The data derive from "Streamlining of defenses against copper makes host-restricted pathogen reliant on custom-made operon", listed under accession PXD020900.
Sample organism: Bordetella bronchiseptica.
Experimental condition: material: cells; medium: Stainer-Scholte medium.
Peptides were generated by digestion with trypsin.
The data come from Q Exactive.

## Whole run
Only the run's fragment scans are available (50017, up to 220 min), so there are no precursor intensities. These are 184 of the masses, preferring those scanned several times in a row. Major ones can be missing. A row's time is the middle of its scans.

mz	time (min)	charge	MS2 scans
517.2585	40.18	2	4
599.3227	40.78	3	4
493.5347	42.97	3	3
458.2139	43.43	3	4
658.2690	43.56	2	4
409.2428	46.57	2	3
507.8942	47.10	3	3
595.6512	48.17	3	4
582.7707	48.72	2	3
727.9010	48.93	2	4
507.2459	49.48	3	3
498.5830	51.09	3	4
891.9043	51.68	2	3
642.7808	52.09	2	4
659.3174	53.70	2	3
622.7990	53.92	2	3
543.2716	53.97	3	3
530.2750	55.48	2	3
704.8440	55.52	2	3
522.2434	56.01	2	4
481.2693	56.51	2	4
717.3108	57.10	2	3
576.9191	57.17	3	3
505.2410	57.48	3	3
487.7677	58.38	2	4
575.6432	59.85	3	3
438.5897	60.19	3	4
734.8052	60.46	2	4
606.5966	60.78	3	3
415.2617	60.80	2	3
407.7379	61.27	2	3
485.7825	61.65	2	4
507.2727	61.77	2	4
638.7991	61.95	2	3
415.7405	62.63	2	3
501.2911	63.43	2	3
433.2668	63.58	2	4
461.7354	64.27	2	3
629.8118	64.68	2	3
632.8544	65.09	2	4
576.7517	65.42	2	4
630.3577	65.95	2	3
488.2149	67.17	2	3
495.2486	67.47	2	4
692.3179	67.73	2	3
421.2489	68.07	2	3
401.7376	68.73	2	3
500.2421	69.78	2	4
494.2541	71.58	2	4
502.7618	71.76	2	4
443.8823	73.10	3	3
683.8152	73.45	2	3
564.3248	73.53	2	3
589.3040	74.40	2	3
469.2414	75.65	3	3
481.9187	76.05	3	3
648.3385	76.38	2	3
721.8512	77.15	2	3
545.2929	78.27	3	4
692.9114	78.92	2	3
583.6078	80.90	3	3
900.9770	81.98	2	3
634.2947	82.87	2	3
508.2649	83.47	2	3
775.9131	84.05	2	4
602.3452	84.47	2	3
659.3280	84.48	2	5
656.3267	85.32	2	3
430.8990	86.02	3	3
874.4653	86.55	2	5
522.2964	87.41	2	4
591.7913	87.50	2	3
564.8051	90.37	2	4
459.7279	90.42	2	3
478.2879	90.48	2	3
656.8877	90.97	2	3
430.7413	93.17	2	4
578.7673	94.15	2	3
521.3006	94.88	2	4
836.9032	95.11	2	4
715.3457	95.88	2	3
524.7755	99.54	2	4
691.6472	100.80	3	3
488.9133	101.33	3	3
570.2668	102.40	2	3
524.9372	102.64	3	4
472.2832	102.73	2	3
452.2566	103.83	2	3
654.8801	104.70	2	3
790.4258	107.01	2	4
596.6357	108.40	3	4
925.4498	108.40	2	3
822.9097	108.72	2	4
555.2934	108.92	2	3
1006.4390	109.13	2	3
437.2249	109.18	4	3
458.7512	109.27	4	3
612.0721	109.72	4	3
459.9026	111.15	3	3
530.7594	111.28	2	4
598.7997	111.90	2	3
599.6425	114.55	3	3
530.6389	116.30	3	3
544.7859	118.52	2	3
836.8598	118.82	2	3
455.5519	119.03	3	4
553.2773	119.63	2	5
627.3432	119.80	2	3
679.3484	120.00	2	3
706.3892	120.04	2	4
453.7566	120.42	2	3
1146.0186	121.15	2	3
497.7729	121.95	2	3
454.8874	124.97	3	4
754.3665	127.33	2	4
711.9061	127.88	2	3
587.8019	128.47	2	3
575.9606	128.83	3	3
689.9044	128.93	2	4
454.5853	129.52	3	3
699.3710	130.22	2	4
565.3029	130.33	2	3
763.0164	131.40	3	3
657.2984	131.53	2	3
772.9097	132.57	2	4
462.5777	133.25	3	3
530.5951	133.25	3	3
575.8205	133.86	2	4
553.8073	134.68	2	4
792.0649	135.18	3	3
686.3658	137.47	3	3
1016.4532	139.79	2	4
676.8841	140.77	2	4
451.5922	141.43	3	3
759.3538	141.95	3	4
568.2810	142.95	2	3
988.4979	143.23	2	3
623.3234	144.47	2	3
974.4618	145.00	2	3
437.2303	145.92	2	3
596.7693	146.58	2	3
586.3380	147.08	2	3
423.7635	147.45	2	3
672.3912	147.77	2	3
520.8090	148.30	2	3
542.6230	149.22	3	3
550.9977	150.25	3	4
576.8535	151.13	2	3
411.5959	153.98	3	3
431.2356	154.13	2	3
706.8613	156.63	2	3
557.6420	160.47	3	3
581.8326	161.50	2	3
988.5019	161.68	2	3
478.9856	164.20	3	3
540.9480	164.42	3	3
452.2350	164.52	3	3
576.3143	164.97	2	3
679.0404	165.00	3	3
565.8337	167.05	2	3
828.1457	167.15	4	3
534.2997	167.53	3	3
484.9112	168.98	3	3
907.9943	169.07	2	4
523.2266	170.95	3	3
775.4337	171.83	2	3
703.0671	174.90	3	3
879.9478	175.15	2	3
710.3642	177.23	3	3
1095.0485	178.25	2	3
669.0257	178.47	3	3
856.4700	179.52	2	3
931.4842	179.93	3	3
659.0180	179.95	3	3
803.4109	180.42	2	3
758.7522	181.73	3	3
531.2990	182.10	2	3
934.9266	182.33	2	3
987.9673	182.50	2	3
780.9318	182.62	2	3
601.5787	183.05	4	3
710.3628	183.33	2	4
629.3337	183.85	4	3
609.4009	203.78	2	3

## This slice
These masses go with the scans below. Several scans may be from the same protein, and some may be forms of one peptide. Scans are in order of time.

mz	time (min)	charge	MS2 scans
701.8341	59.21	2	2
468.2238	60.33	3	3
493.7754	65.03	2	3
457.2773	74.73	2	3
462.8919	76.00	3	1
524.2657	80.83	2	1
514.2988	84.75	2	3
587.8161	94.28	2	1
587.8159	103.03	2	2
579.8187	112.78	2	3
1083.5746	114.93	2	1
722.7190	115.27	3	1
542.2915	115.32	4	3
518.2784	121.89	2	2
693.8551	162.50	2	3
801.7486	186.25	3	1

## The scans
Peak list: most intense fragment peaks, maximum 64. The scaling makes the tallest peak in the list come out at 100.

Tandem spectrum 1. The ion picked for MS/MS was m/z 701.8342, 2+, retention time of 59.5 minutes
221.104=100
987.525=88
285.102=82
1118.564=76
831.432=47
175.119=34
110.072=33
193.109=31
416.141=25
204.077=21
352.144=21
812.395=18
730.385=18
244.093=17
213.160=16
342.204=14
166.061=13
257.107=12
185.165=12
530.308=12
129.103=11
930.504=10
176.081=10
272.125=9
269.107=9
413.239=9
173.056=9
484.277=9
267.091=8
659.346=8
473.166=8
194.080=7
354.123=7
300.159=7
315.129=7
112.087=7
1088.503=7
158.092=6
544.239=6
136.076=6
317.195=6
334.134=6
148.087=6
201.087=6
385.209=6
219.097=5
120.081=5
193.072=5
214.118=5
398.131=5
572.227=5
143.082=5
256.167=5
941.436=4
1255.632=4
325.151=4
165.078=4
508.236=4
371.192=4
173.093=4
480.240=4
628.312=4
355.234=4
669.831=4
Fragment assignments: b2-CH4SO = 221.104, y10 = 987.525, b2 = 285.102, y11 = 1118.564, y8 = 831.432, y1 = 175.119, immonium H = 110.072, b3 = 416.141, b3-CH4SO = 352.144, y7 = 730.385, internal-EN = 244.093, a2 = 257.107, y5 = 530.308, y9 = 930.504, internal-HM = 269.107, b2-H2O = 267.091, y6 = 659.346, b4 = 473.166, internal-AEN = 315.129, immonium R-NH3 = 112.087, y1-NH3 = 158.092, a5 = 544.239, y3 = 317.195, internal-AE = 201.087, internal-NV = 214.118, b3-H2O = 398.131, b5 = 572.227, internal-AA = 143.082, y12 = 1255.632, b5-CH4SO = 508.236, internal-TA = 173.093, y12^2+ = 628.312, prec-CH4SO^2+ = 669.831
Sequences that fit: {"M[Oxidation]HMGVTAENVAAR": 0.99}
Protein: Thiolase (BB3364, A0A0H3LQV5)

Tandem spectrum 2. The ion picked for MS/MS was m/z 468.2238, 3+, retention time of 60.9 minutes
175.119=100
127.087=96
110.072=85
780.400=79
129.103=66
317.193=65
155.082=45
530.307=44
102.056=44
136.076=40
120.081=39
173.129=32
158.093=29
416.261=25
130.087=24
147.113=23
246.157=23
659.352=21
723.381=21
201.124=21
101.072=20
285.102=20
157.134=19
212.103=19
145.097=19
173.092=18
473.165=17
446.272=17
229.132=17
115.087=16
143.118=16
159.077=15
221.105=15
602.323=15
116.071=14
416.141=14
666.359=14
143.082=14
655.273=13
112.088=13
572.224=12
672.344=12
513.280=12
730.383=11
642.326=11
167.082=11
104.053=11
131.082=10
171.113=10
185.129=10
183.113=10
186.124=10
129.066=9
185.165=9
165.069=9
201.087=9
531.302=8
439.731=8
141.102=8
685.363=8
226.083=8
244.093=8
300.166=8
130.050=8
The same neutral mass as scan 1, in a different charge state. The peaks in common include that scan's b3, b4, b5, y1, y3, y5, y6 and y7.
Fragment assignments: y1 = 175.119, immonium H = 110.072, y3 = 317.193, y5 = 530.307, immonium E = 102.056, y1-NH3 = 158.093, y4 = 416.261, y2 = 246.157, y6 = 659.352, b2 = 285.102, b4 = 473.165, y2-NH3 = 229.132, b2-CH4SO = 221.105, b3 = 416.141, b6-H2O = 655.273, immonium R-NH3 = 112.088, b5 = 572.224, y5-NH3 = 513.280, y7 = 730.383, y6-NH3 = 642.326, immonium M = 104.053, y3-NH3 = 300.166
Sequences that fit: {"M[Oxidation]HMGVTAENVAAR": 0.95}
Protein: Thiolase (BB3364, A0A0H3LQV5)

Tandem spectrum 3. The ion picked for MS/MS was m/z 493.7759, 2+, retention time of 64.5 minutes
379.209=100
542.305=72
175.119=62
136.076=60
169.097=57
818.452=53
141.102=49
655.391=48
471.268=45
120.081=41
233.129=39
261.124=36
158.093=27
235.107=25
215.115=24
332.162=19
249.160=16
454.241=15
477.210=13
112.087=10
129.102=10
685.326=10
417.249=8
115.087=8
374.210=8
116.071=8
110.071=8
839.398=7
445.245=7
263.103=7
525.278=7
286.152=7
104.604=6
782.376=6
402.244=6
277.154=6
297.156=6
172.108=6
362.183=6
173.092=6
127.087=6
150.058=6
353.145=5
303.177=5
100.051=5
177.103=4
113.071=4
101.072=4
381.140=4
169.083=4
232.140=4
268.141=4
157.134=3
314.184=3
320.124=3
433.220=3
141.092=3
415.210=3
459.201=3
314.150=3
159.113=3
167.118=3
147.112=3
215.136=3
Fragment assignments: y5 = 542.305, y1 = 175.119, immonium Y = 136.076, b2 = 169.097, y7 = 818.452, a2 = 141.102, y6 = 655.391, y4 = 471.268, internal-PY-CO = 233.129, internal-PY = 261.124, y1-NH3 = 158.093, b3 = 332.162, internal-YI-CO = 249.160, y4-NH3 = 454.241, immonium R-NH3 = 112.087, a4 = 417.249, internal-PYI = 374.210, b4 = 445.245, y5-NH3 = 525.278, y2-NH3 = 286.152, internal-YI = 277.154, internal-PAQ = 297.156, y2 = 303.177, immonium Q = 101.072, b3-H2O = 314.150
Sequences that fit: {"APYIAPAQR": 0.99}
Protein: Thiolase (BB3364, A0A0H3LQV5)

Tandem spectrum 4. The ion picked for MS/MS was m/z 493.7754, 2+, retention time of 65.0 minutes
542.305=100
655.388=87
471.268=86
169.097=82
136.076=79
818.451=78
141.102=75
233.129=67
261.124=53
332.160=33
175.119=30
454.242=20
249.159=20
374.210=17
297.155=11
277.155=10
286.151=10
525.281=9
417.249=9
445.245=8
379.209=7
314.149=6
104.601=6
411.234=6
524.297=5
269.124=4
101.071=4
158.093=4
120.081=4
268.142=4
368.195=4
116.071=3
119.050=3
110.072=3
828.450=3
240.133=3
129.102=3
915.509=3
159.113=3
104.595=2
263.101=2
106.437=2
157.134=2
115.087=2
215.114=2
Same precursor as scan 3. Shared peaks include scan 3's b2, b3, b4, y1, y4, y5, y6 and y7.
Fragment assignments: y5 = 542.305, y6 = 655.388, y4 = 471.268, b2 = 169.097, immonium Y = 136.076, y7 = 818.451, a2 = 141.102, internal-PY-CO = 233.129, internal-PY = 261.124, b3 = 332.160, y1 = 175.119, y4-NH3 = 454.242, internal-YI-CO = 249.159, internal-PYI = 374.210, internal-PAQ = 297.155, internal-YI = 277.155, y2-NH3 = 286.151, y5-NH3 = 525.281, a4 = 417.249, b4 = 445.245, b3-H2O = 314.149, immonium Q = 101.071, y1-NH3 = 158.093, internal-APAQ = 368.195, internal-APA = 240.133, y8 = 915.509
Sequences that fit: {"APYIAPAQR": 0.99}
Protein: Thiolase (BB3364, A0A0H3LQV5)

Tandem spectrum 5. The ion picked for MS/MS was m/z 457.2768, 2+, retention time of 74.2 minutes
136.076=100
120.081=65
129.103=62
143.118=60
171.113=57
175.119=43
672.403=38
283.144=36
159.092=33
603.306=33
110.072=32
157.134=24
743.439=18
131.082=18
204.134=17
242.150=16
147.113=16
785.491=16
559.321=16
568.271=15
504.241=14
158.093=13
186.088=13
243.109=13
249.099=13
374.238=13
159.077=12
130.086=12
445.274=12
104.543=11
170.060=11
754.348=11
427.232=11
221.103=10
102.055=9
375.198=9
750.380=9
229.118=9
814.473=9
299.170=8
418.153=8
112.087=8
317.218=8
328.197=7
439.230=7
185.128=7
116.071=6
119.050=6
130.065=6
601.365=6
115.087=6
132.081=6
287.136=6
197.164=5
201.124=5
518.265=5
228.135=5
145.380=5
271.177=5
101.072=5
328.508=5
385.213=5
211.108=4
Fragment assignments: y1-H2O = 129.103, a2 = 143.118, b2 = 171.113, y7 = 672.403, y8 = 743.439, y2 = 204.134, b3 = 242.150, y1 = 147.113, y6 = 559.321, internal-NAG = 243.109, y4 = 374.238, y1-NH3 = 130.086, y5 = 445.274, y9 = 814.473, internal-AIN = 299.170, y3 = 317.218, internal-GIG = 228.135
Sequences that fit: {"VAAINAGIGK": 0.99}
Protein: Thiolase (BB3364, A0A0H3LQV5)
Likely interfering peptide: YFVEAER/2 at m/z 457.23, with y1 = 175.119, y3 = 375.198, y4 = 504.241, y5 = 603.306, y6 = 750.380

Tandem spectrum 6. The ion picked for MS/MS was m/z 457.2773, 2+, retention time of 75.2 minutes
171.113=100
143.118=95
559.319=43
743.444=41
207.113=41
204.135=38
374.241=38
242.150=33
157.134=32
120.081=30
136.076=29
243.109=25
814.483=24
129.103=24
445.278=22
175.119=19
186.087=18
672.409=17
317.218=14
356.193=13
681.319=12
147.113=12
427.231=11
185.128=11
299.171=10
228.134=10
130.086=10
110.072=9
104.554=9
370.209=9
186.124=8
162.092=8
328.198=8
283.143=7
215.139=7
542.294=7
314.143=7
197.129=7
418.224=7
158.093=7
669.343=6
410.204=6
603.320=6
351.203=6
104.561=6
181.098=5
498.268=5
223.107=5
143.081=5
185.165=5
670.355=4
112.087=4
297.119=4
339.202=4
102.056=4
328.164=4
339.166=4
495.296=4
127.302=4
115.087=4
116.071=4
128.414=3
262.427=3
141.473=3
Same precursor as scan 5. Shared peaks include that scan's y2, y3, y4, y5, y6, y7, y8 and y9.
Fragment assignments: b2 = 171.113, a2 = 143.118, y6 = 559.319, y8 = 743.444, y2 = 204.135, y4 = 374.241, b3 = 242.150, internal-AI-CO = 157.134, internal-NAG = 243.109, y9 = 814.483, y1-H2O = 129.103, y5 = 445.278, internal-NA = 186.087, y7 = 672.409, y3 = 317.218, internal-INAG = 356.193, y1 = 147.113, internal-AI = 185.128, internal-AIN = 299.171, internal-IN = 228.134, y1-NH3 = 130.086, internal-AAIN = 370.209, y2-H2O = 186.124, y7-NH3^2+ = 328.198, y6-NH3 = 542.294, internal-NA-CO = 158.093, internal-AA = 143.081, internal-AA-CO = 115.087
Sequences that fit: {"VAAINAGIGK": 0.99}
Protein: Thiolase (BB3364, A0A0H3LQV5)

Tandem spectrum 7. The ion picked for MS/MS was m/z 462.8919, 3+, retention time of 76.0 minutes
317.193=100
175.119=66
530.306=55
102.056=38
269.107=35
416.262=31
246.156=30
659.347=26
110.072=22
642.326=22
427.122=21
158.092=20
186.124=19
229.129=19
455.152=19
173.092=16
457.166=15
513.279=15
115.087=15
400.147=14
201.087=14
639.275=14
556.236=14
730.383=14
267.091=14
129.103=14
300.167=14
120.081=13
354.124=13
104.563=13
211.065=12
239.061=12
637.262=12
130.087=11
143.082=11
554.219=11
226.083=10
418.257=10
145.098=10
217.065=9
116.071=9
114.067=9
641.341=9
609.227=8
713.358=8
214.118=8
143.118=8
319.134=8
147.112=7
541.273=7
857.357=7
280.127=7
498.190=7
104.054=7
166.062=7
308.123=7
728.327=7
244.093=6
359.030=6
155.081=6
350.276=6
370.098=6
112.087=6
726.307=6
Compared with scan 2, this peptide measures about 16.00 Da lighter. The peaks in common include scan 2's y1, y2, y3, y4, y5, y6 and y7. Shifted by that mass: that scan's b2 to 269.107, b3 to 400.147, b4 to 457.166, b5 to 556.236.
Fragment assignments: y3 = 317.193, y1 = 175.119, y5 = 530.306, immonium E = 102.056, b2 = 269.107, y4 = 416.262, y2 = 246.156, y6 = 659.347, immonium H = 110.072, y6-NH3 = 642.326, y1-NH3 = 158.092, internal-NV-CO = 186.124, y2-NH3 = 229.129, internal-TA = 173.092, b4 = 457.166, y5-NH3 = 513.279, internal-AA-CO = 115.087, b3 = 400.147, internal-AE = 201.087, b6-H2O = 639.275, b5 = 556.236, y7 = 730.383, y3-NH3 = 300.167, internal-AA = 143.082, internal-EN-H2O = 226.083, internal-TA-CO = 145.098, y6-H2O = 641.341, y7-NH3 = 713.358, internal-NV = 214.118, b8 = 857.357, immonium M = 104.054, b7 = 728.327, internal-EN = 244.093, internal-TA-H2O = 155.081, immonium R-NH3 = 112.087
Sequences that fit: {"MHMGVTAENVAAR": 0.99}
Protein: Thiolase (BB3364, A0A0H3LQV5)

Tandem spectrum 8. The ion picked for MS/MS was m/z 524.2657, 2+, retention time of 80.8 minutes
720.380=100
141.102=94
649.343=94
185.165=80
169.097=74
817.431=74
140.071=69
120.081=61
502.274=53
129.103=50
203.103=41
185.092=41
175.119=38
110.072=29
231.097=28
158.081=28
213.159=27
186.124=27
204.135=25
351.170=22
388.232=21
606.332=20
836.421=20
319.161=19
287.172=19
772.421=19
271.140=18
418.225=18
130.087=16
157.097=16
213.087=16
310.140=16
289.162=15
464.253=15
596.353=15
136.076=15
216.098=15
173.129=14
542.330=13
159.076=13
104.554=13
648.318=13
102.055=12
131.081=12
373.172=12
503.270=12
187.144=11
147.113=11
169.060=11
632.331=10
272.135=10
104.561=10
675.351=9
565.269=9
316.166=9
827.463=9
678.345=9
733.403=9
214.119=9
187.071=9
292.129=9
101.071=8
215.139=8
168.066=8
Fragment assignments: y6 = 720.380, y5 = 649.343, y7 = 817.431, immonium F = 120.081, y4 = 502.274, a2 = 203.103, y1 = 175.119, b2 = 231.097, y3 = 388.232, b2-H2O = 213.087, b3-H2O = 310.140, y2 = 289.162, a1 = 102.055, y2-NH3 = 272.135, internal-PAF = 316.166
Sequences that fit: {"ETPAFNVNR": 0.99}
Protein: Thiolase (BB3364, A0A0H3LQV5)
Likely interfering peptide: VLTEAAIM[Oxidation]GK/2 at m/z 524.79, with y1 = 147.113, y2 = 204.135, b2 = 213.159, y3 = 351.170, y4 = 464.253, y6 = 606.332, y8 = 836.421

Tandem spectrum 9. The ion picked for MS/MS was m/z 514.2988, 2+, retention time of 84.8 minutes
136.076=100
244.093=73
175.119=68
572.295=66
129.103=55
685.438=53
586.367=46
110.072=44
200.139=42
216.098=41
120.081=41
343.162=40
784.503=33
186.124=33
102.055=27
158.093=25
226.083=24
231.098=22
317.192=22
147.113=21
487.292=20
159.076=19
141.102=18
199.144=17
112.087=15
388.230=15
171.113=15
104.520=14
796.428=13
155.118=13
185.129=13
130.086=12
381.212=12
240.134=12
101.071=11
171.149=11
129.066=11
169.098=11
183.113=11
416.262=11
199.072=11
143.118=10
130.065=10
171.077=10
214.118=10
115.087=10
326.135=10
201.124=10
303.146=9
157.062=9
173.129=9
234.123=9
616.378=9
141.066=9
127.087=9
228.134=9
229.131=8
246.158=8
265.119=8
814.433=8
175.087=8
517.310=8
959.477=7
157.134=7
Fragment assignments: b2 = 244.093, y1 = 175.119, y7 = 685.438, y6 = 586.367, a2 = 216.098, b3 = 343.162, y8 = 784.503, immonium E = 102.055, y1-NH3 = 158.093, b2-H2O = 226.083, y3 = 317.192, immonium R-NH3 = 112.087, y4 = 388.230, internal-AAA = 214.118, b3-NH3 = 326.135, y2-NH3 = 229.131, y2 = 246.158
Sequences that fit: {"NEVVVVAAAR": 0.99}
Protein: Thiolase (BB3364, A0A0H3LQV5)

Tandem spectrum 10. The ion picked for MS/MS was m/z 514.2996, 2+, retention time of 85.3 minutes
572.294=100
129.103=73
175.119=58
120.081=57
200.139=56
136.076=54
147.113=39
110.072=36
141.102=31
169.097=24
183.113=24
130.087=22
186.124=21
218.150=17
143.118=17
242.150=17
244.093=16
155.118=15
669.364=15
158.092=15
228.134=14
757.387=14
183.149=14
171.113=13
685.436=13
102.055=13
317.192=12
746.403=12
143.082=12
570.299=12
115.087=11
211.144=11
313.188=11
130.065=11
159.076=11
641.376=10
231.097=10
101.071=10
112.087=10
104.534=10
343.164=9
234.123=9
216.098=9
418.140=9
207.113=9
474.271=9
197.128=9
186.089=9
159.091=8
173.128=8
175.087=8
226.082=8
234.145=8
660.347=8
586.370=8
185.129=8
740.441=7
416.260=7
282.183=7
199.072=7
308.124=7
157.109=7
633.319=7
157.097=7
The same precursor as scan 9. Recurring here: that scan's b2, b3, y1, y3, y6 and y7.
Fragment assignments: y1 = 175.119, b2 = 244.093, y1-NH3 = 158.092, y7 = 685.436, immonium E = 102.055, y3 = 317.192, immonium R-NH3 = 112.087, b3 = 343.164, a2 = 216.098, b2-H2O = 226.082, y6 = 586.370, y1-H2O = 157.109
Sequences that fit: {"NEVVVVAAAR": 0.90}
Protein: Thiolase (BB3364, A0A0H3LQV5)

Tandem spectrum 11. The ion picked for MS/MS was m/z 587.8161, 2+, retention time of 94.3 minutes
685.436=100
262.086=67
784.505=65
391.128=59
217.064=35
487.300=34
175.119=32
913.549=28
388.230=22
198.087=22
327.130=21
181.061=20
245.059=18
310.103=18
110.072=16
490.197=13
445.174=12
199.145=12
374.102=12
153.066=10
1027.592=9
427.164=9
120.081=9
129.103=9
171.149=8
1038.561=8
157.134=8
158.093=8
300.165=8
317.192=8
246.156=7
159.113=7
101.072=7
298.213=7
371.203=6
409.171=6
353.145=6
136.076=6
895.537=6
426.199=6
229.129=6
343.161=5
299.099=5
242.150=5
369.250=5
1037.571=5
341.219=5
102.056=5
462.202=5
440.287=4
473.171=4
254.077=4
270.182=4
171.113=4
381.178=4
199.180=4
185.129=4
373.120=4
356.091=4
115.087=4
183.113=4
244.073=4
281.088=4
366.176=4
Relative to scan 10, this peptide measures about 147.03 Da heavier. Recurring here: that scan's y1, y3 and y7. Shifted by that mass: scan 10's b2 to 391.128 (b3 here), b3 to 490.197 (b4 here).
Fragment assignments: y7 = 685.436, b2 = 262.086, y8 = 784.505, b3 = 391.128, y5 = 487.300, y1 = 175.119, y9 = 913.549, y4 = 388.230, b2-CH4SO = 198.087, b3-CH4SO = 327.130, b2-NH3 = 245.059, b4 = 490.197, internal-VV = 199.145, b3-NH3 = 374.102, y10 = 1027.592, internal-VV-CO = 171.149, y1-NH3 = 158.093, y3-NH3 = 300.165, y3 = 317.192, y2 = 246.156, internal-VVV = 298.213, y4-NH3 = 371.203, y9-H2O = 895.537, b4-CH4SO = 426.199, y2-NH3 = 229.129, internal-NEV = 343.161, internal-VAA = 242.150, internal-VVVA = 369.250, internal-VVAA = 341.219, immonium E = 102.056, a4 = 462.202, b4-NH3 = 473.171, internal-VVA = 270.182, internal-VA = 171.113, b3-H2O = 373.120, b2-H2O = 244.073
Sequences that fit: {"M[Oxidation]NEVVVVAAAR": 0.99}
Protein: Thiolase (BB3364, A0A0H3LQV5)

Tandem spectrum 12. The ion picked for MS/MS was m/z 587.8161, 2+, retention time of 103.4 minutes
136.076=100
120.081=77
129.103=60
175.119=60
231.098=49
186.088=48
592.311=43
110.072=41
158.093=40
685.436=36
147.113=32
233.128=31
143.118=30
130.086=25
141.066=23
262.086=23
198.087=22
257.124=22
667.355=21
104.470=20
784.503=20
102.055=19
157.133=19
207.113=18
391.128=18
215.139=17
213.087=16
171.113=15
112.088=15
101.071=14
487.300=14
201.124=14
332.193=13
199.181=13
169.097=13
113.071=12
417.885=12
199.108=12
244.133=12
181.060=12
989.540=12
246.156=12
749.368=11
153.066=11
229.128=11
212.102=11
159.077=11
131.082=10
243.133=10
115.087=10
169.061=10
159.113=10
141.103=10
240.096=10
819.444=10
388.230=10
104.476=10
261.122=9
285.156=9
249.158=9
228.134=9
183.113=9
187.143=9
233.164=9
The same precursor as scan 11, but 9 min later. Shared peaks include scan 11's b2, b3, y1, y2, y4, y5, y7 and y8.
Fragment assignments: y1 = 175.119, y1-NH3 = 158.093, y7 = 685.436, b2 = 262.086, b2-CH4SO = 198.087, y8 = 784.503, immonium E = 102.055, b3 = 391.128, immonium R-NH3 = 112.088, y5 = 487.300, y2 = 246.156, y2-NH3 = 229.128, y4 = 388.230
Sequences that fit: {"M[Oxidation]NEVVVVAAAR": 0.95}
Protein: Thiolase (BB3364, A0A0H3LQV5)
Likely interfering peptide: NAAVNLPYGGAK/2 at m/z 587.81, with y1 = 147.113, b2 = 186.088, b3 = 257.124, y4 = 332.193, y6 = 592.311, y10 = 989.540

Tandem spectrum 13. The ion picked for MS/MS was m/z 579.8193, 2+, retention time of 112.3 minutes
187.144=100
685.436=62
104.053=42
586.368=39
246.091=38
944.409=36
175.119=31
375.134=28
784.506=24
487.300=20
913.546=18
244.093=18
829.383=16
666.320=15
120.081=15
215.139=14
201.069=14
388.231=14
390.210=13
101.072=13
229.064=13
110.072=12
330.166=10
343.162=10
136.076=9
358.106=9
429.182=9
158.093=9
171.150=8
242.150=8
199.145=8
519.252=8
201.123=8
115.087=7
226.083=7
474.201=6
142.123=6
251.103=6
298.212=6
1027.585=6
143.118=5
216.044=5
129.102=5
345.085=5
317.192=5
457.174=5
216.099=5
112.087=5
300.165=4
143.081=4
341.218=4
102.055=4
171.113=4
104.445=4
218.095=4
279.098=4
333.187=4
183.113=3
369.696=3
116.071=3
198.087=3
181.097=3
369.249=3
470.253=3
Relative to scan 11, the neutral mass is about 15.99 Da lighter. Shared peaks include scan 11's y1, y3, y4, y5, y7, y8, y9 and y10. Shifted by that mass: scan 11's b2 to 246.091, b3 to 375.134, b4 to 474.201.
Fragment assignments: y7 = 685.436, immonium M = 104.053, y6 = 586.368, b2 = 246.091, y1 = 175.119, b3 = 375.134, y8 = 784.506, y5 = 487.300, y9 = 913.546, internal-NE = 244.093, y4 = 388.231, b2-NH3 = 229.064, internal-NEV = 343.162, b3-NH3 = 358.106, y1-NH3 = 158.093, internal-VV-CO = 171.150, internal-VAA = 242.150, internal-VV = 199.145, internal-AA-CO = 115.087, internal-NE-H2O = 226.083, b4 = 474.201, internal-VVV = 298.212, y10 = 1027.585, internal-VA-CO = 143.118, y3 = 317.192, b4-NH3 = 457.174, internal-NE-CO = 216.099, immonium R-NH3 = 112.087, y3-NH3 = 300.165, internal-AA = 143.081, internal-VVAA = 341.218, immonium E = 102.055, internal-VA = 171.113, a2 = 218.095, internal-VVVA = 369.249
Sequences that fit: {"MNEVVVVAAAR": 0.99}
Protein: Thiolase (BB3364, A0A0H3LQV5)
Likely interfering peptide: TIDYFEGTGR/2 at m/z 579.78, with b2 = 215.139, b3 = 330.166, y3 = 333.187, y4 = 390.210, y5 = 519.252, y6 = 666.320, y7 = 829.383, y8 = 944.409

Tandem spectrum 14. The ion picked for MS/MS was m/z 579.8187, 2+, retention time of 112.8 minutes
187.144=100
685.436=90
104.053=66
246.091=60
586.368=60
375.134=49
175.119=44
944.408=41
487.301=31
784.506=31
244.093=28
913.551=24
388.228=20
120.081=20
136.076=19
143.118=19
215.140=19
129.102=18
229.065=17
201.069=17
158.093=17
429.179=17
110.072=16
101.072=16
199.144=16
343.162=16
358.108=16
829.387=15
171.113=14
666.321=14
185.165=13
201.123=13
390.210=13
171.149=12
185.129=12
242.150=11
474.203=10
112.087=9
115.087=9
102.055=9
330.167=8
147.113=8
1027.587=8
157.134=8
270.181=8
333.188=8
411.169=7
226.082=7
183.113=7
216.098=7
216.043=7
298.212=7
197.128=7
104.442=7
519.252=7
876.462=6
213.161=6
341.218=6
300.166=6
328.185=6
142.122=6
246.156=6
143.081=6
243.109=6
Same precursor as scan 13. Shared peaks include scan 13's y1, y4, y5, y6, y7, y8, y9 and y10.
Fragment assignments: y7 = 685.436, immonium M = 104.053, b2 = 246.091, y6 = 586.368, b3 = 375.134, y1 = 175.119, y5 = 487.301, y8 = 784.506, internal-NE = 244.093, y9 = 913.551, y4 = 388.228, internal-VA-CO = 143.118, b2-NH3 = 229.065, y1-NH3 = 158.093, internal-VV = 199.144, internal-NEV = 343.162, b3-NH3 = 358.108, internal-VA = 171.113, internal-VV-CO = 171.149, internal-VAA = 242.150, b4 = 474.203, immonium R-NH3 = 112.087, internal-AA-CO = 115.087, immonium E = 102.055, y10 = 1027.587, internal-VVA = 270.181, internal-NE-H2O = 226.082, internal-NE-CO = 216.098, internal-VVV = 298.212, internal-VVAA = 341.218, y3-NH3 = 300.166, internal-EVV = 328.185, y2 = 246.156, internal-AA = 143.081
Sequences that fit: {"MNEVVVVAAAR": 0.99}
Protein: Thiolase (BB3364, A0A0H3LQV5)
Likely interfering peptide: TIDYFEGTGR/2 at m/z 579.78, with b2 = 215.140, b3 = 330.167, y3 = 333.188, y4 = 390.210, y5 = 519.252, y6 = 666.321, y7 = 829.387, y8 = 944.408

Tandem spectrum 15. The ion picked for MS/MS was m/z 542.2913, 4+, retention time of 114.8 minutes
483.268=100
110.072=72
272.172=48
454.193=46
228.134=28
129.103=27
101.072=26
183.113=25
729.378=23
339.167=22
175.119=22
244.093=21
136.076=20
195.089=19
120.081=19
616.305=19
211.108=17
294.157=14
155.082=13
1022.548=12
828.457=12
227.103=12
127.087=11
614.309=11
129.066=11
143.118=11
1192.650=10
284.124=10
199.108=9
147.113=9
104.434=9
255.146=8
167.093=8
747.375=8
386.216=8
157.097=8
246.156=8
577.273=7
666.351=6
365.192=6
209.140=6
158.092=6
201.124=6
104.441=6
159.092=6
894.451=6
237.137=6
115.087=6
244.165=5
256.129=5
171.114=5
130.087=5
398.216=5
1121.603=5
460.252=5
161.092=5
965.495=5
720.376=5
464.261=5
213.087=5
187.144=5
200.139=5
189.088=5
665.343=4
Fragment assignments: y8^2+ = 483.268, immonium H = 110.072, y2 = 272.172, b3 = 228.134, internal-GV-CO = 129.103, a2 = 101.072, y6 = 729.378, y1 = 175.119, internal-GH = 195.089, y5 = 616.305, internal-VGH = 294.157, internal-GP = 155.082, y9 = 1022.548, y7 = 828.457, internal-PE = 227.103, internal-GP-CO = 127.087, b2 = 129.066, internal-VA-CO = 143.118, y11 = 1192.650, internal-GPE = 284.124, internal-PE-CO = 199.108, y2-NH3 = 255.146, internal-GH-CO = 167.093, internal-GV = 157.097, y6^2+ = 365.192, internal-HV-CO = 209.140, y1-NH3 = 158.092, internal-HV = 237.137, internal-VA = 171.114, y11^3+ = 398.216, y10 = 1121.603, b9-H2O = 720.376, internal-HVIN = 464.261, a3 = 200.139
Sequences that fit: {"AGVAGPEVGHVAVGHVINTEPR": 0.99}
Protein: Thiolase (BB3364, A0A0H3LQV5)

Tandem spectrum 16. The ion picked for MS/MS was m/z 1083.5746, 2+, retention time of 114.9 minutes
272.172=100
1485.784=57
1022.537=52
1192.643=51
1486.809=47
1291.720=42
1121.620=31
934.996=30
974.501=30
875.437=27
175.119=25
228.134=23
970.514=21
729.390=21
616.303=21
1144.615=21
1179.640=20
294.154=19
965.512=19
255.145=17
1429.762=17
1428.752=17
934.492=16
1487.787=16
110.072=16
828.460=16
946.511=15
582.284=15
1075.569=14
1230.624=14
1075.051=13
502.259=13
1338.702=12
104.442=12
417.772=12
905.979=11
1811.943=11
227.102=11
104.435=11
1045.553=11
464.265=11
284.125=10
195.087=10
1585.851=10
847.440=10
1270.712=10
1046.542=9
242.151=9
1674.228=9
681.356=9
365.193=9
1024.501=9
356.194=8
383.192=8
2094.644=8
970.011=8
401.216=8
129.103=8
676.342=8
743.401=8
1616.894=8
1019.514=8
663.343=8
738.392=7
The same neutral mass as scan 15, in a different charge state and at about the same time. Recurring here: that scan's y1, y2, y5, y6, y7, y9, y10 and y11.
Fragment assignments: y2 = 272.172, y14 = 1485.784, y9 = 1022.537, y11 = 1192.643, y12 = 1291.720, y10 = 1121.620, y18^2+ iso1 = 934.996, b11 = 974.501, b10 = 875.437, y1 = 175.119, b3 = 228.134, y6 = 729.390, y5 = 616.303, b13 = 1144.615, internal-VGH = 294.154, y8 = 965.512, y2-NH3 = 255.145, y13 iso1 = 1429.762, y13 = 1428.752, y18^2+ = 934.492, immonium H = 110.072, y7 = 828.460, a11 = 946.511, b7 = 582.284, prec-NH3^2+ = 1075.051, y4 = 502.259, b15 = 1338.702, y17^2+ = 905.979, internal-PE = 227.102, b12 = 1045.553, internal-HVIN = 464.265, internal-GPE = 284.125, internal-GH = 195.087, a10 = 847.440, b8 = 681.356, internal-GHVA = 365.193, b5 = 356.194, internal-GPEV = 383.192, y19^2+ = 970.011, y3 = 401.216, y14^2+ = 743.401, b8-H2O = 663.343, b9 = 738.392
Sequences that fit: {"AGVAGPEVGHVAVGHVINTEPR": 0.99}
Protein: Thiolase (BB3364, A0A0H3LQV5)

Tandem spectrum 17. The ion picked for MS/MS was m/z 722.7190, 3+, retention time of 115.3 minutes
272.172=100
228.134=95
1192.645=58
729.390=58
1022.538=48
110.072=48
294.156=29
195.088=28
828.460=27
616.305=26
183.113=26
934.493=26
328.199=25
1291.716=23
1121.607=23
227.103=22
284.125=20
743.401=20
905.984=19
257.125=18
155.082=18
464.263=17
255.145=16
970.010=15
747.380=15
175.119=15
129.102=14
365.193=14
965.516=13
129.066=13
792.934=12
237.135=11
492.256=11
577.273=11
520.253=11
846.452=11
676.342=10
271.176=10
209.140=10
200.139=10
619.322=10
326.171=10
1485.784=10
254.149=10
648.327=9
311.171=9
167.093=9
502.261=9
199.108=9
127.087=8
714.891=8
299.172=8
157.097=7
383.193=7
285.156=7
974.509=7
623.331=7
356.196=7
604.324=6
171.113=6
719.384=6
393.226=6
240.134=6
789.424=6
The same neutral mass as scan 16, in a different charge state and at about the same time. The peaks in common include that scan's y10, y11, y12, y14, y14^2+, y17^2+, y18^2+ and y19^2+.
Fragment assignments: y2 = 272.172, b3 = 228.134, y11 = 1192.645, y6 = 729.390, y9 = 1022.538, immonium H = 110.072, internal-VGH = 294.156, internal-GH = 195.088, y7 = 828.460, y5 = 616.305, y18^2+ = 934.493, a5 = 328.199, y12 = 1291.716, y10 = 1121.607, internal-PE = 227.103, internal-GPE = 284.125, y14^2+ = 743.401, y17^2+ = 905.984, internal-GP = 155.082, internal-HVIN = 464.263, y2-NH3 = 255.145, y19^2+ = 970.010, y1 = 175.119, internal-GV-CO = 129.102, internal-GHVA = 365.193, y8 = 965.516, b2 = 129.066, y15^2+ = 792.934, internal-HV = 237.135, internal-PEVGH = 520.253, a4 = 271.176, internal-HV-CO = 209.140, a3 = 200.139, internal-PEVGHV = 619.322, internal-PEV = 326.171, y14 = 1485.784, internal-GH-CO = 167.093, y4 = 502.261, internal-PE-CO = 199.108, internal-GP-CO = 127.087, y13^2+ = 714.891, b4 = 299.172, internal-GV = 157.097, internal-GPEV = 383.193, internal-GVAG = 285.156, b11 = 974.509, b5 = 356.196, internal-VA = 171.113, b16^2+ = 719.384, internal-VGHV = 393.226
Sequences that fit: {"AGVAGPEVGHVAVGHVINTEPR": 0.99}
Protein: Thiolase (BB3364, A0A0H3LQV5)

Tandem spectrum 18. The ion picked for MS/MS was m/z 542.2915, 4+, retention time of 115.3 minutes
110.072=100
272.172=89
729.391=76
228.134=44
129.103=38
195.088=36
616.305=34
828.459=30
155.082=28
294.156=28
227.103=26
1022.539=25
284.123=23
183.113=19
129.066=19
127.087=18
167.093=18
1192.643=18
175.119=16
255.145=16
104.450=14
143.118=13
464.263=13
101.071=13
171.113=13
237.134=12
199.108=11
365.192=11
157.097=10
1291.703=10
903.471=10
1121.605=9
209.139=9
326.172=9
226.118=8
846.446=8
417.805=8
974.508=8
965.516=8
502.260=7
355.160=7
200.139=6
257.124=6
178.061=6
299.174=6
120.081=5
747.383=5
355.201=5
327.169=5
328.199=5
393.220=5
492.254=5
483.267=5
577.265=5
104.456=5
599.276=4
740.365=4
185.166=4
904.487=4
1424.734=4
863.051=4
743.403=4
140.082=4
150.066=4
Same precursor as scan 15. Shared peaks include scan 15's y2, y5, y6, y7, y8^2+, y9, y10 and y11.
Fragment assignments: immonium H = 110.072, y2 = 272.172, y6 = 729.391, b3 = 228.134, internal-GV-CO = 129.103, internal-GH = 195.088, y5 = 616.305, y7 = 828.459, internal-GP = 155.082, internal-VGH = 294.156, internal-PE = 227.103, y9 = 1022.539, internal-GPE = 284.123, b2 = 129.066, internal-GP-CO = 127.087, internal-GH-CO = 167.093, y11 = 1192.643, y1 = 175.119, y2-NH3 = 255.145, internal-VA-CO = 143.118, internal-HVIN = 464.263, a2 = 101.071, internal-VA = 171.113, internal-HV = 237.134, internal-PE-CO = 199.108, internal-GHVA = 365.192, internal-GV = 157.097, y12 = 1291.703, y10 = 1121.605, internal-HV-CO = 209.139, internal-PEV = 326.172, internal-AGP = 226.118, b11 = 974.508, y8 = 965.516, y4 = 502.260, internal-AGPE = 355.160, a3 = 200.139, b4 = 299.174, y8^2+ = 483.267, y5-NH3 = 599.276, y14^2+ = 743.403
Sequences that fit: {"AGVAGPEVGHVAVGHVINTEPR": 0.99}
Protein: Thiolase (BB3364, A0A0H3LQV5)

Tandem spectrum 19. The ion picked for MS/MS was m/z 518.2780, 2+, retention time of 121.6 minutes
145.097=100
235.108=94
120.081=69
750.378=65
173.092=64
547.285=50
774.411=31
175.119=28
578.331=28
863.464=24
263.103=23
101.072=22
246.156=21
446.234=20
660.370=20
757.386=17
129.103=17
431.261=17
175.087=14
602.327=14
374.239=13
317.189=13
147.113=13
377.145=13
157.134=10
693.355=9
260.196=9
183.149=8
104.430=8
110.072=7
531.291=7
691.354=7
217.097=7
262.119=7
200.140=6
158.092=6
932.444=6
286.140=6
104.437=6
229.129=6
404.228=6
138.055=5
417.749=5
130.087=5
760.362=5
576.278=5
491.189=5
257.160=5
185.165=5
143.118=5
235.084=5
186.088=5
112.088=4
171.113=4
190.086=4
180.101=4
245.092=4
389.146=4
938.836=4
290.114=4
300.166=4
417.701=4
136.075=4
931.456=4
Fragment assignments: a2 = 145.097, immonium F = 120.081, y8 = 750.378, b2 = 173.092, y6 = 578.331, y9 = 863.464, y1-H2O = 129.103, y5 = 431.261, y4 = 374.239, y1 = 147.113, y7 = 693.355, y2 = 260.196, internal-FGG = 262.119, internal-IGD = 286.140, y1-NH3 = 130.087, internal-IG-CO = 143.118, internal-IG = 171.113
Sequences that fit: {"TAIGDFGGGLK": 0.99}
Protein: Thiolase (BB3364, A0A0H3LQV5)
Likely interfering peptide: DFNLTEAAR/2 at m/z 518.76, with y1 = 175.119, y2 = 246.156, b2 = 263.103, b3 = 377.145, y4 = 446.234, y5 = 547.285, y6 = 660.370, y7 = 774.411

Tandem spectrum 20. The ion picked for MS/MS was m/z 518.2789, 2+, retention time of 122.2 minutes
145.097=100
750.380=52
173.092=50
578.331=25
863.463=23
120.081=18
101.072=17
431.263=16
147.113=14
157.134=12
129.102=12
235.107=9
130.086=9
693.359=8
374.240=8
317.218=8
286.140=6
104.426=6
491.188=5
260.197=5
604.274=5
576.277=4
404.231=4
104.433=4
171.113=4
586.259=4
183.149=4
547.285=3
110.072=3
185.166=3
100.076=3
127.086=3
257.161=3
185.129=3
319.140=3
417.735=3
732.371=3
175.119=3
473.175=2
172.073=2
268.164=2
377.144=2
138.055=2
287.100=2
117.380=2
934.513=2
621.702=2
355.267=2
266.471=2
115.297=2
Same precursor as scan 19. The peaks in common include scan 19's y1, y2, y4, y5, y6, y7, y8 and y9.
Fragment assignments: a2 = 145.097, y8 = 750.380, b2 = 173.092, y6 = 578.331, y9 = 863.463, immonium F = 120.081, y5 = 431.263, y1 = 147.113, internal-AI-CO = 157.134, y1-H2O = 129.102, y1-NH3 = 130.086, y7 = 693.359, y4 = 374.240, y3 = 317.218, internal-IGD = 286.140, y2 = 260.197, internal-IG = 171.113, internal-AI = 185.129, internal-FGGG = 319.140, y8-H2O = 732.371, internal-GGG = 172.073, b3-H2O = 268.164, internal-GDFG = 377.144
Sequences that fit: {"TAIGDFGGGLK": 0.99}
Protein: Thiolase (BB3364, A0A0H3LQV5)

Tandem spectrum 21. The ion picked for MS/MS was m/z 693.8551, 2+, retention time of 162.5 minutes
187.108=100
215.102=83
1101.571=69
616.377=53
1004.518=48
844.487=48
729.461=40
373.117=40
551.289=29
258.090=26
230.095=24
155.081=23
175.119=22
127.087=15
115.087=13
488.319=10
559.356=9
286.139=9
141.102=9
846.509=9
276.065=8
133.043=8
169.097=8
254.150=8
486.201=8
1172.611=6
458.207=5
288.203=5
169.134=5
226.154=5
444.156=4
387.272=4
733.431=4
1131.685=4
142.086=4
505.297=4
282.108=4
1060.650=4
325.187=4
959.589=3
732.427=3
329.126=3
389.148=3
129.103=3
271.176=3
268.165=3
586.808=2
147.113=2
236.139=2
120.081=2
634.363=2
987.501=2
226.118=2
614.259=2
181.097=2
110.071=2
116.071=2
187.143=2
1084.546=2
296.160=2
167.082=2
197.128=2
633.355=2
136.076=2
Fragment assignments: a2 = 187.108, b2 = 215.102, y10 = 1101.571, y6 = 616.377, y9 = 1004.518, y8 = 844.487, y7 = 729.461, internal-PC[Carbamidomethyl]D = 373.117, y10^2+ = 551.289, internal-PC[Carbamidomethyl] = 258.090, internal-PC[Carbamidomethyl]-CO = 230.095, y1 = 175.119, y4 = 488.319, y5 = 559.356, b3 = 286.139, internal-AP-CO = 141.102, internal-C[Carbamidomethyl]D = 276.065, immonium C(cam) = 133.043, internal-AP = 169.097, internal-PC[Carbamidomethyl]DL = 486.201, y11 = 1172.611, y2 = 288.203, internal-APC[Carbamidomethyl]D = 444.156, y3 = 387.272, internal-APC[Carbamidomethyl] = 329.126, internal-C[Carbamidomethyl]DL = 389.148, y2-NH3 = 271.176, internal-VAP = 268.165, y11^2+ = 586.808, y9-NH3 = 987.501, internal-PC[Carbamidomethyl]DLGA = 614.259, y10-NH3 = 1084.546
Sequences that fit: {"DVAPC[Carbamidomethyl]DLGATVIR": 0.99}
Protein: Thiolase (BB3364, A0A0H3LQV5)

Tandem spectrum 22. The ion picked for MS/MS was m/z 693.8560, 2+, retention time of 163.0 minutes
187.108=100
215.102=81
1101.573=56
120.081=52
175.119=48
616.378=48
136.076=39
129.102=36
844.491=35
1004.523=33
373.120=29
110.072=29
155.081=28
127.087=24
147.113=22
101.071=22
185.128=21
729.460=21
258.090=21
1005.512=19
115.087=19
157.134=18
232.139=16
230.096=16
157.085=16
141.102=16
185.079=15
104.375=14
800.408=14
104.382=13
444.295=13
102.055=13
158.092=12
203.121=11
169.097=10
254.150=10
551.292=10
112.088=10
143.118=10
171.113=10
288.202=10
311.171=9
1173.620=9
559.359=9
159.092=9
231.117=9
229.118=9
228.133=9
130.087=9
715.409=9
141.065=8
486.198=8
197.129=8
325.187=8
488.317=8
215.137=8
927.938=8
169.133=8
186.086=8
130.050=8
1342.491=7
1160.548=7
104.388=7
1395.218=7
The same precursor as scan 21. Recurring here: scan 21's y4, y5, y6, y7, y8, y9, y10 and y10^2+.
Fragment assignments: a2 = 187.108, b2 = 215.102, y10 = 1101.573, y1 = 175.119, y6 = 616.378, y8 = 844.491, y9 = 1004.523, internal-PC[Carbamidomethyl]D = 373.120, y7 = 729.460, y1-NH3 = 158.092, y10^2+ = 551.292, immonium R-NH3 = 112.088, y2 = 288.202, y5 = 559.359, internal-PC[Carbamidomethyl]DL = 486.198, y4 = 488.317
Sequences that fit: {"DVAPC[Carbamidomethyl]DLGATVIR": 0.99}
Protein: Thiolase (BB3364, A0A0H3LQV5)

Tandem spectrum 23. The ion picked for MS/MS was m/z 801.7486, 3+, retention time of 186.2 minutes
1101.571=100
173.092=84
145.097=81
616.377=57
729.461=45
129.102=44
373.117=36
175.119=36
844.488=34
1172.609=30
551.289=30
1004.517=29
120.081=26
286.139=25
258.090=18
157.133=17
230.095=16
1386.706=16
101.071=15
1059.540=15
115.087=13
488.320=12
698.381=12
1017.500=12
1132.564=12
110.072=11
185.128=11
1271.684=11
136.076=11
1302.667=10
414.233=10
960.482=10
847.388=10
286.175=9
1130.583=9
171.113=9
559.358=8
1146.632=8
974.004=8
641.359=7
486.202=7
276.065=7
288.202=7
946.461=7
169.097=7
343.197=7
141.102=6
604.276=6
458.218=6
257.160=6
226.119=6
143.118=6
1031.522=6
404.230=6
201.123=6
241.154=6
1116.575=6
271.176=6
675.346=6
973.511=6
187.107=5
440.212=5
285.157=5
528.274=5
Compared with scan 22, this peptide measures about 1016.53 Da heavier. The peaks in common include that scan's y4, y5, y6, y7, y8, y9, y10 and y10^2+.
Fragment assignments: y10 = 1101.571, b2 = 173.092, a2 = 145.097, y6 = 616.377, y7 = 729.461, internal-PC[Carbamidomethyl]D = 373.117, y1 = 175.119, y8 = 844.488, y11 = 1172.609, y10^2+ = 551.289, y9 = 1004.517, immonium F = 120.081, internal-IGD = 286.139, internal-PC[Carbamidomethyl] = 258.090, internal-AI-CO = 157.133, internal-PC[Carbamidomethyl]-CO = 230.095, y13 = 1386.706, y21^2+ = 1059.540, y4 = 488.320, b12 = 1132.564, internal-AI = 185.128, y12 = 1271.684, b14 = 1302.667, y8-NH3^2+ = 414.233, b3 = 286.175, internal-IG = 171.113, y5 = 559.358, internal-PC[Carbamidomethyl]DL = 486.202, internal-C[Carbamidomethyl]D = 276.065, y2 = 288.202, internal-AP = 169.097, b4 = 343.197, internal-AP-CO = 141.102, internal-IG-CO = 143.118, internal-TV = 201.123, y2-NH3 = 271.176, y19^2+ = 973.511, b5-H2O = 440.212, internal-GGGL = 285.157
Sequences that fit: {"TAIGDFGGGLKDVAPC[Carbamidomethyl]DLGATVIR": 0.99}
Protein: Thiolase (BB3364, A0A0H3LQV5)

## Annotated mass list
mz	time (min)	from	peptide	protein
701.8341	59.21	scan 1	M[Oxidation]HMGVTAENVAAR	Thiolase (A0A0H3LQV5)
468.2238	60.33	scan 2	M[Oxidation]HMGVTAENVAAR	Thiolase (A0A0H3LQV5)
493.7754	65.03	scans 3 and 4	APYIAPAQR	Thiolase (A0A0H3LQV5)
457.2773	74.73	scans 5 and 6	VAAINAGIGK	Thiolase (A0A0H3LQV5)
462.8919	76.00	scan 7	MHMGVTAENVAAR	Thiolase (A0A0H3LQV5)
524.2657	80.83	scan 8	ETPAFNVNR	Thiolase (A0A0H3LQV5)
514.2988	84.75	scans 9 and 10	NEVVVVAAAR	Thiolase (A0A0H3LQV5)
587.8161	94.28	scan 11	M[Oxidation]NEVVVVAAAR	Thiolase (A0A0H3LQV5)
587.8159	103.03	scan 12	M[Oxidation]NEVVVVAAAR	Thiolase (A0A0H3LQV5)
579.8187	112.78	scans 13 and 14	MNEVVVVAAAR	Thiolase (A0A0H3LQV5)
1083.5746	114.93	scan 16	AGVAGPEVGHVAVGHVINTEPR	Thiolase (A0A0H3LQV5)
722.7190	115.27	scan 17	AGVAGPEVGHVAVGHVINTEPR	Thiolase (A0A0H3LQV5)
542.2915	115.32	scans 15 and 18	AGVAGPEVGHVAVGHVINTEPR	Thiolase (A0A0H3LQV5)
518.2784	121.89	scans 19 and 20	TAIGDFGGGLK	Thiolase (A0A0H3LQV5)
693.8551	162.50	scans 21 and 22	DVAPC[Carbamidomethyl]DLGATVIR	Thiolase (A0A0H3LQV5)
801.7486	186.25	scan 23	TAIGDFGGGLKDVAPC[Carbamidomethyl]DLGATVIR	Thiolase (A0A0H3LQV5)

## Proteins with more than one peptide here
- Scans 1, 2, 3, 4, 5, 6, 7, 8, 9, 10, 11, 12, 13, 14, 15, 16, 17, 18, 19, 20, 21, 22 and 23: 10 peptides of Thiolase (BB3364, A0A0H3LQV5). These scans cover residues 9-43, 49-70, 77-95, 130-138 and 163-175 of its 401 residues.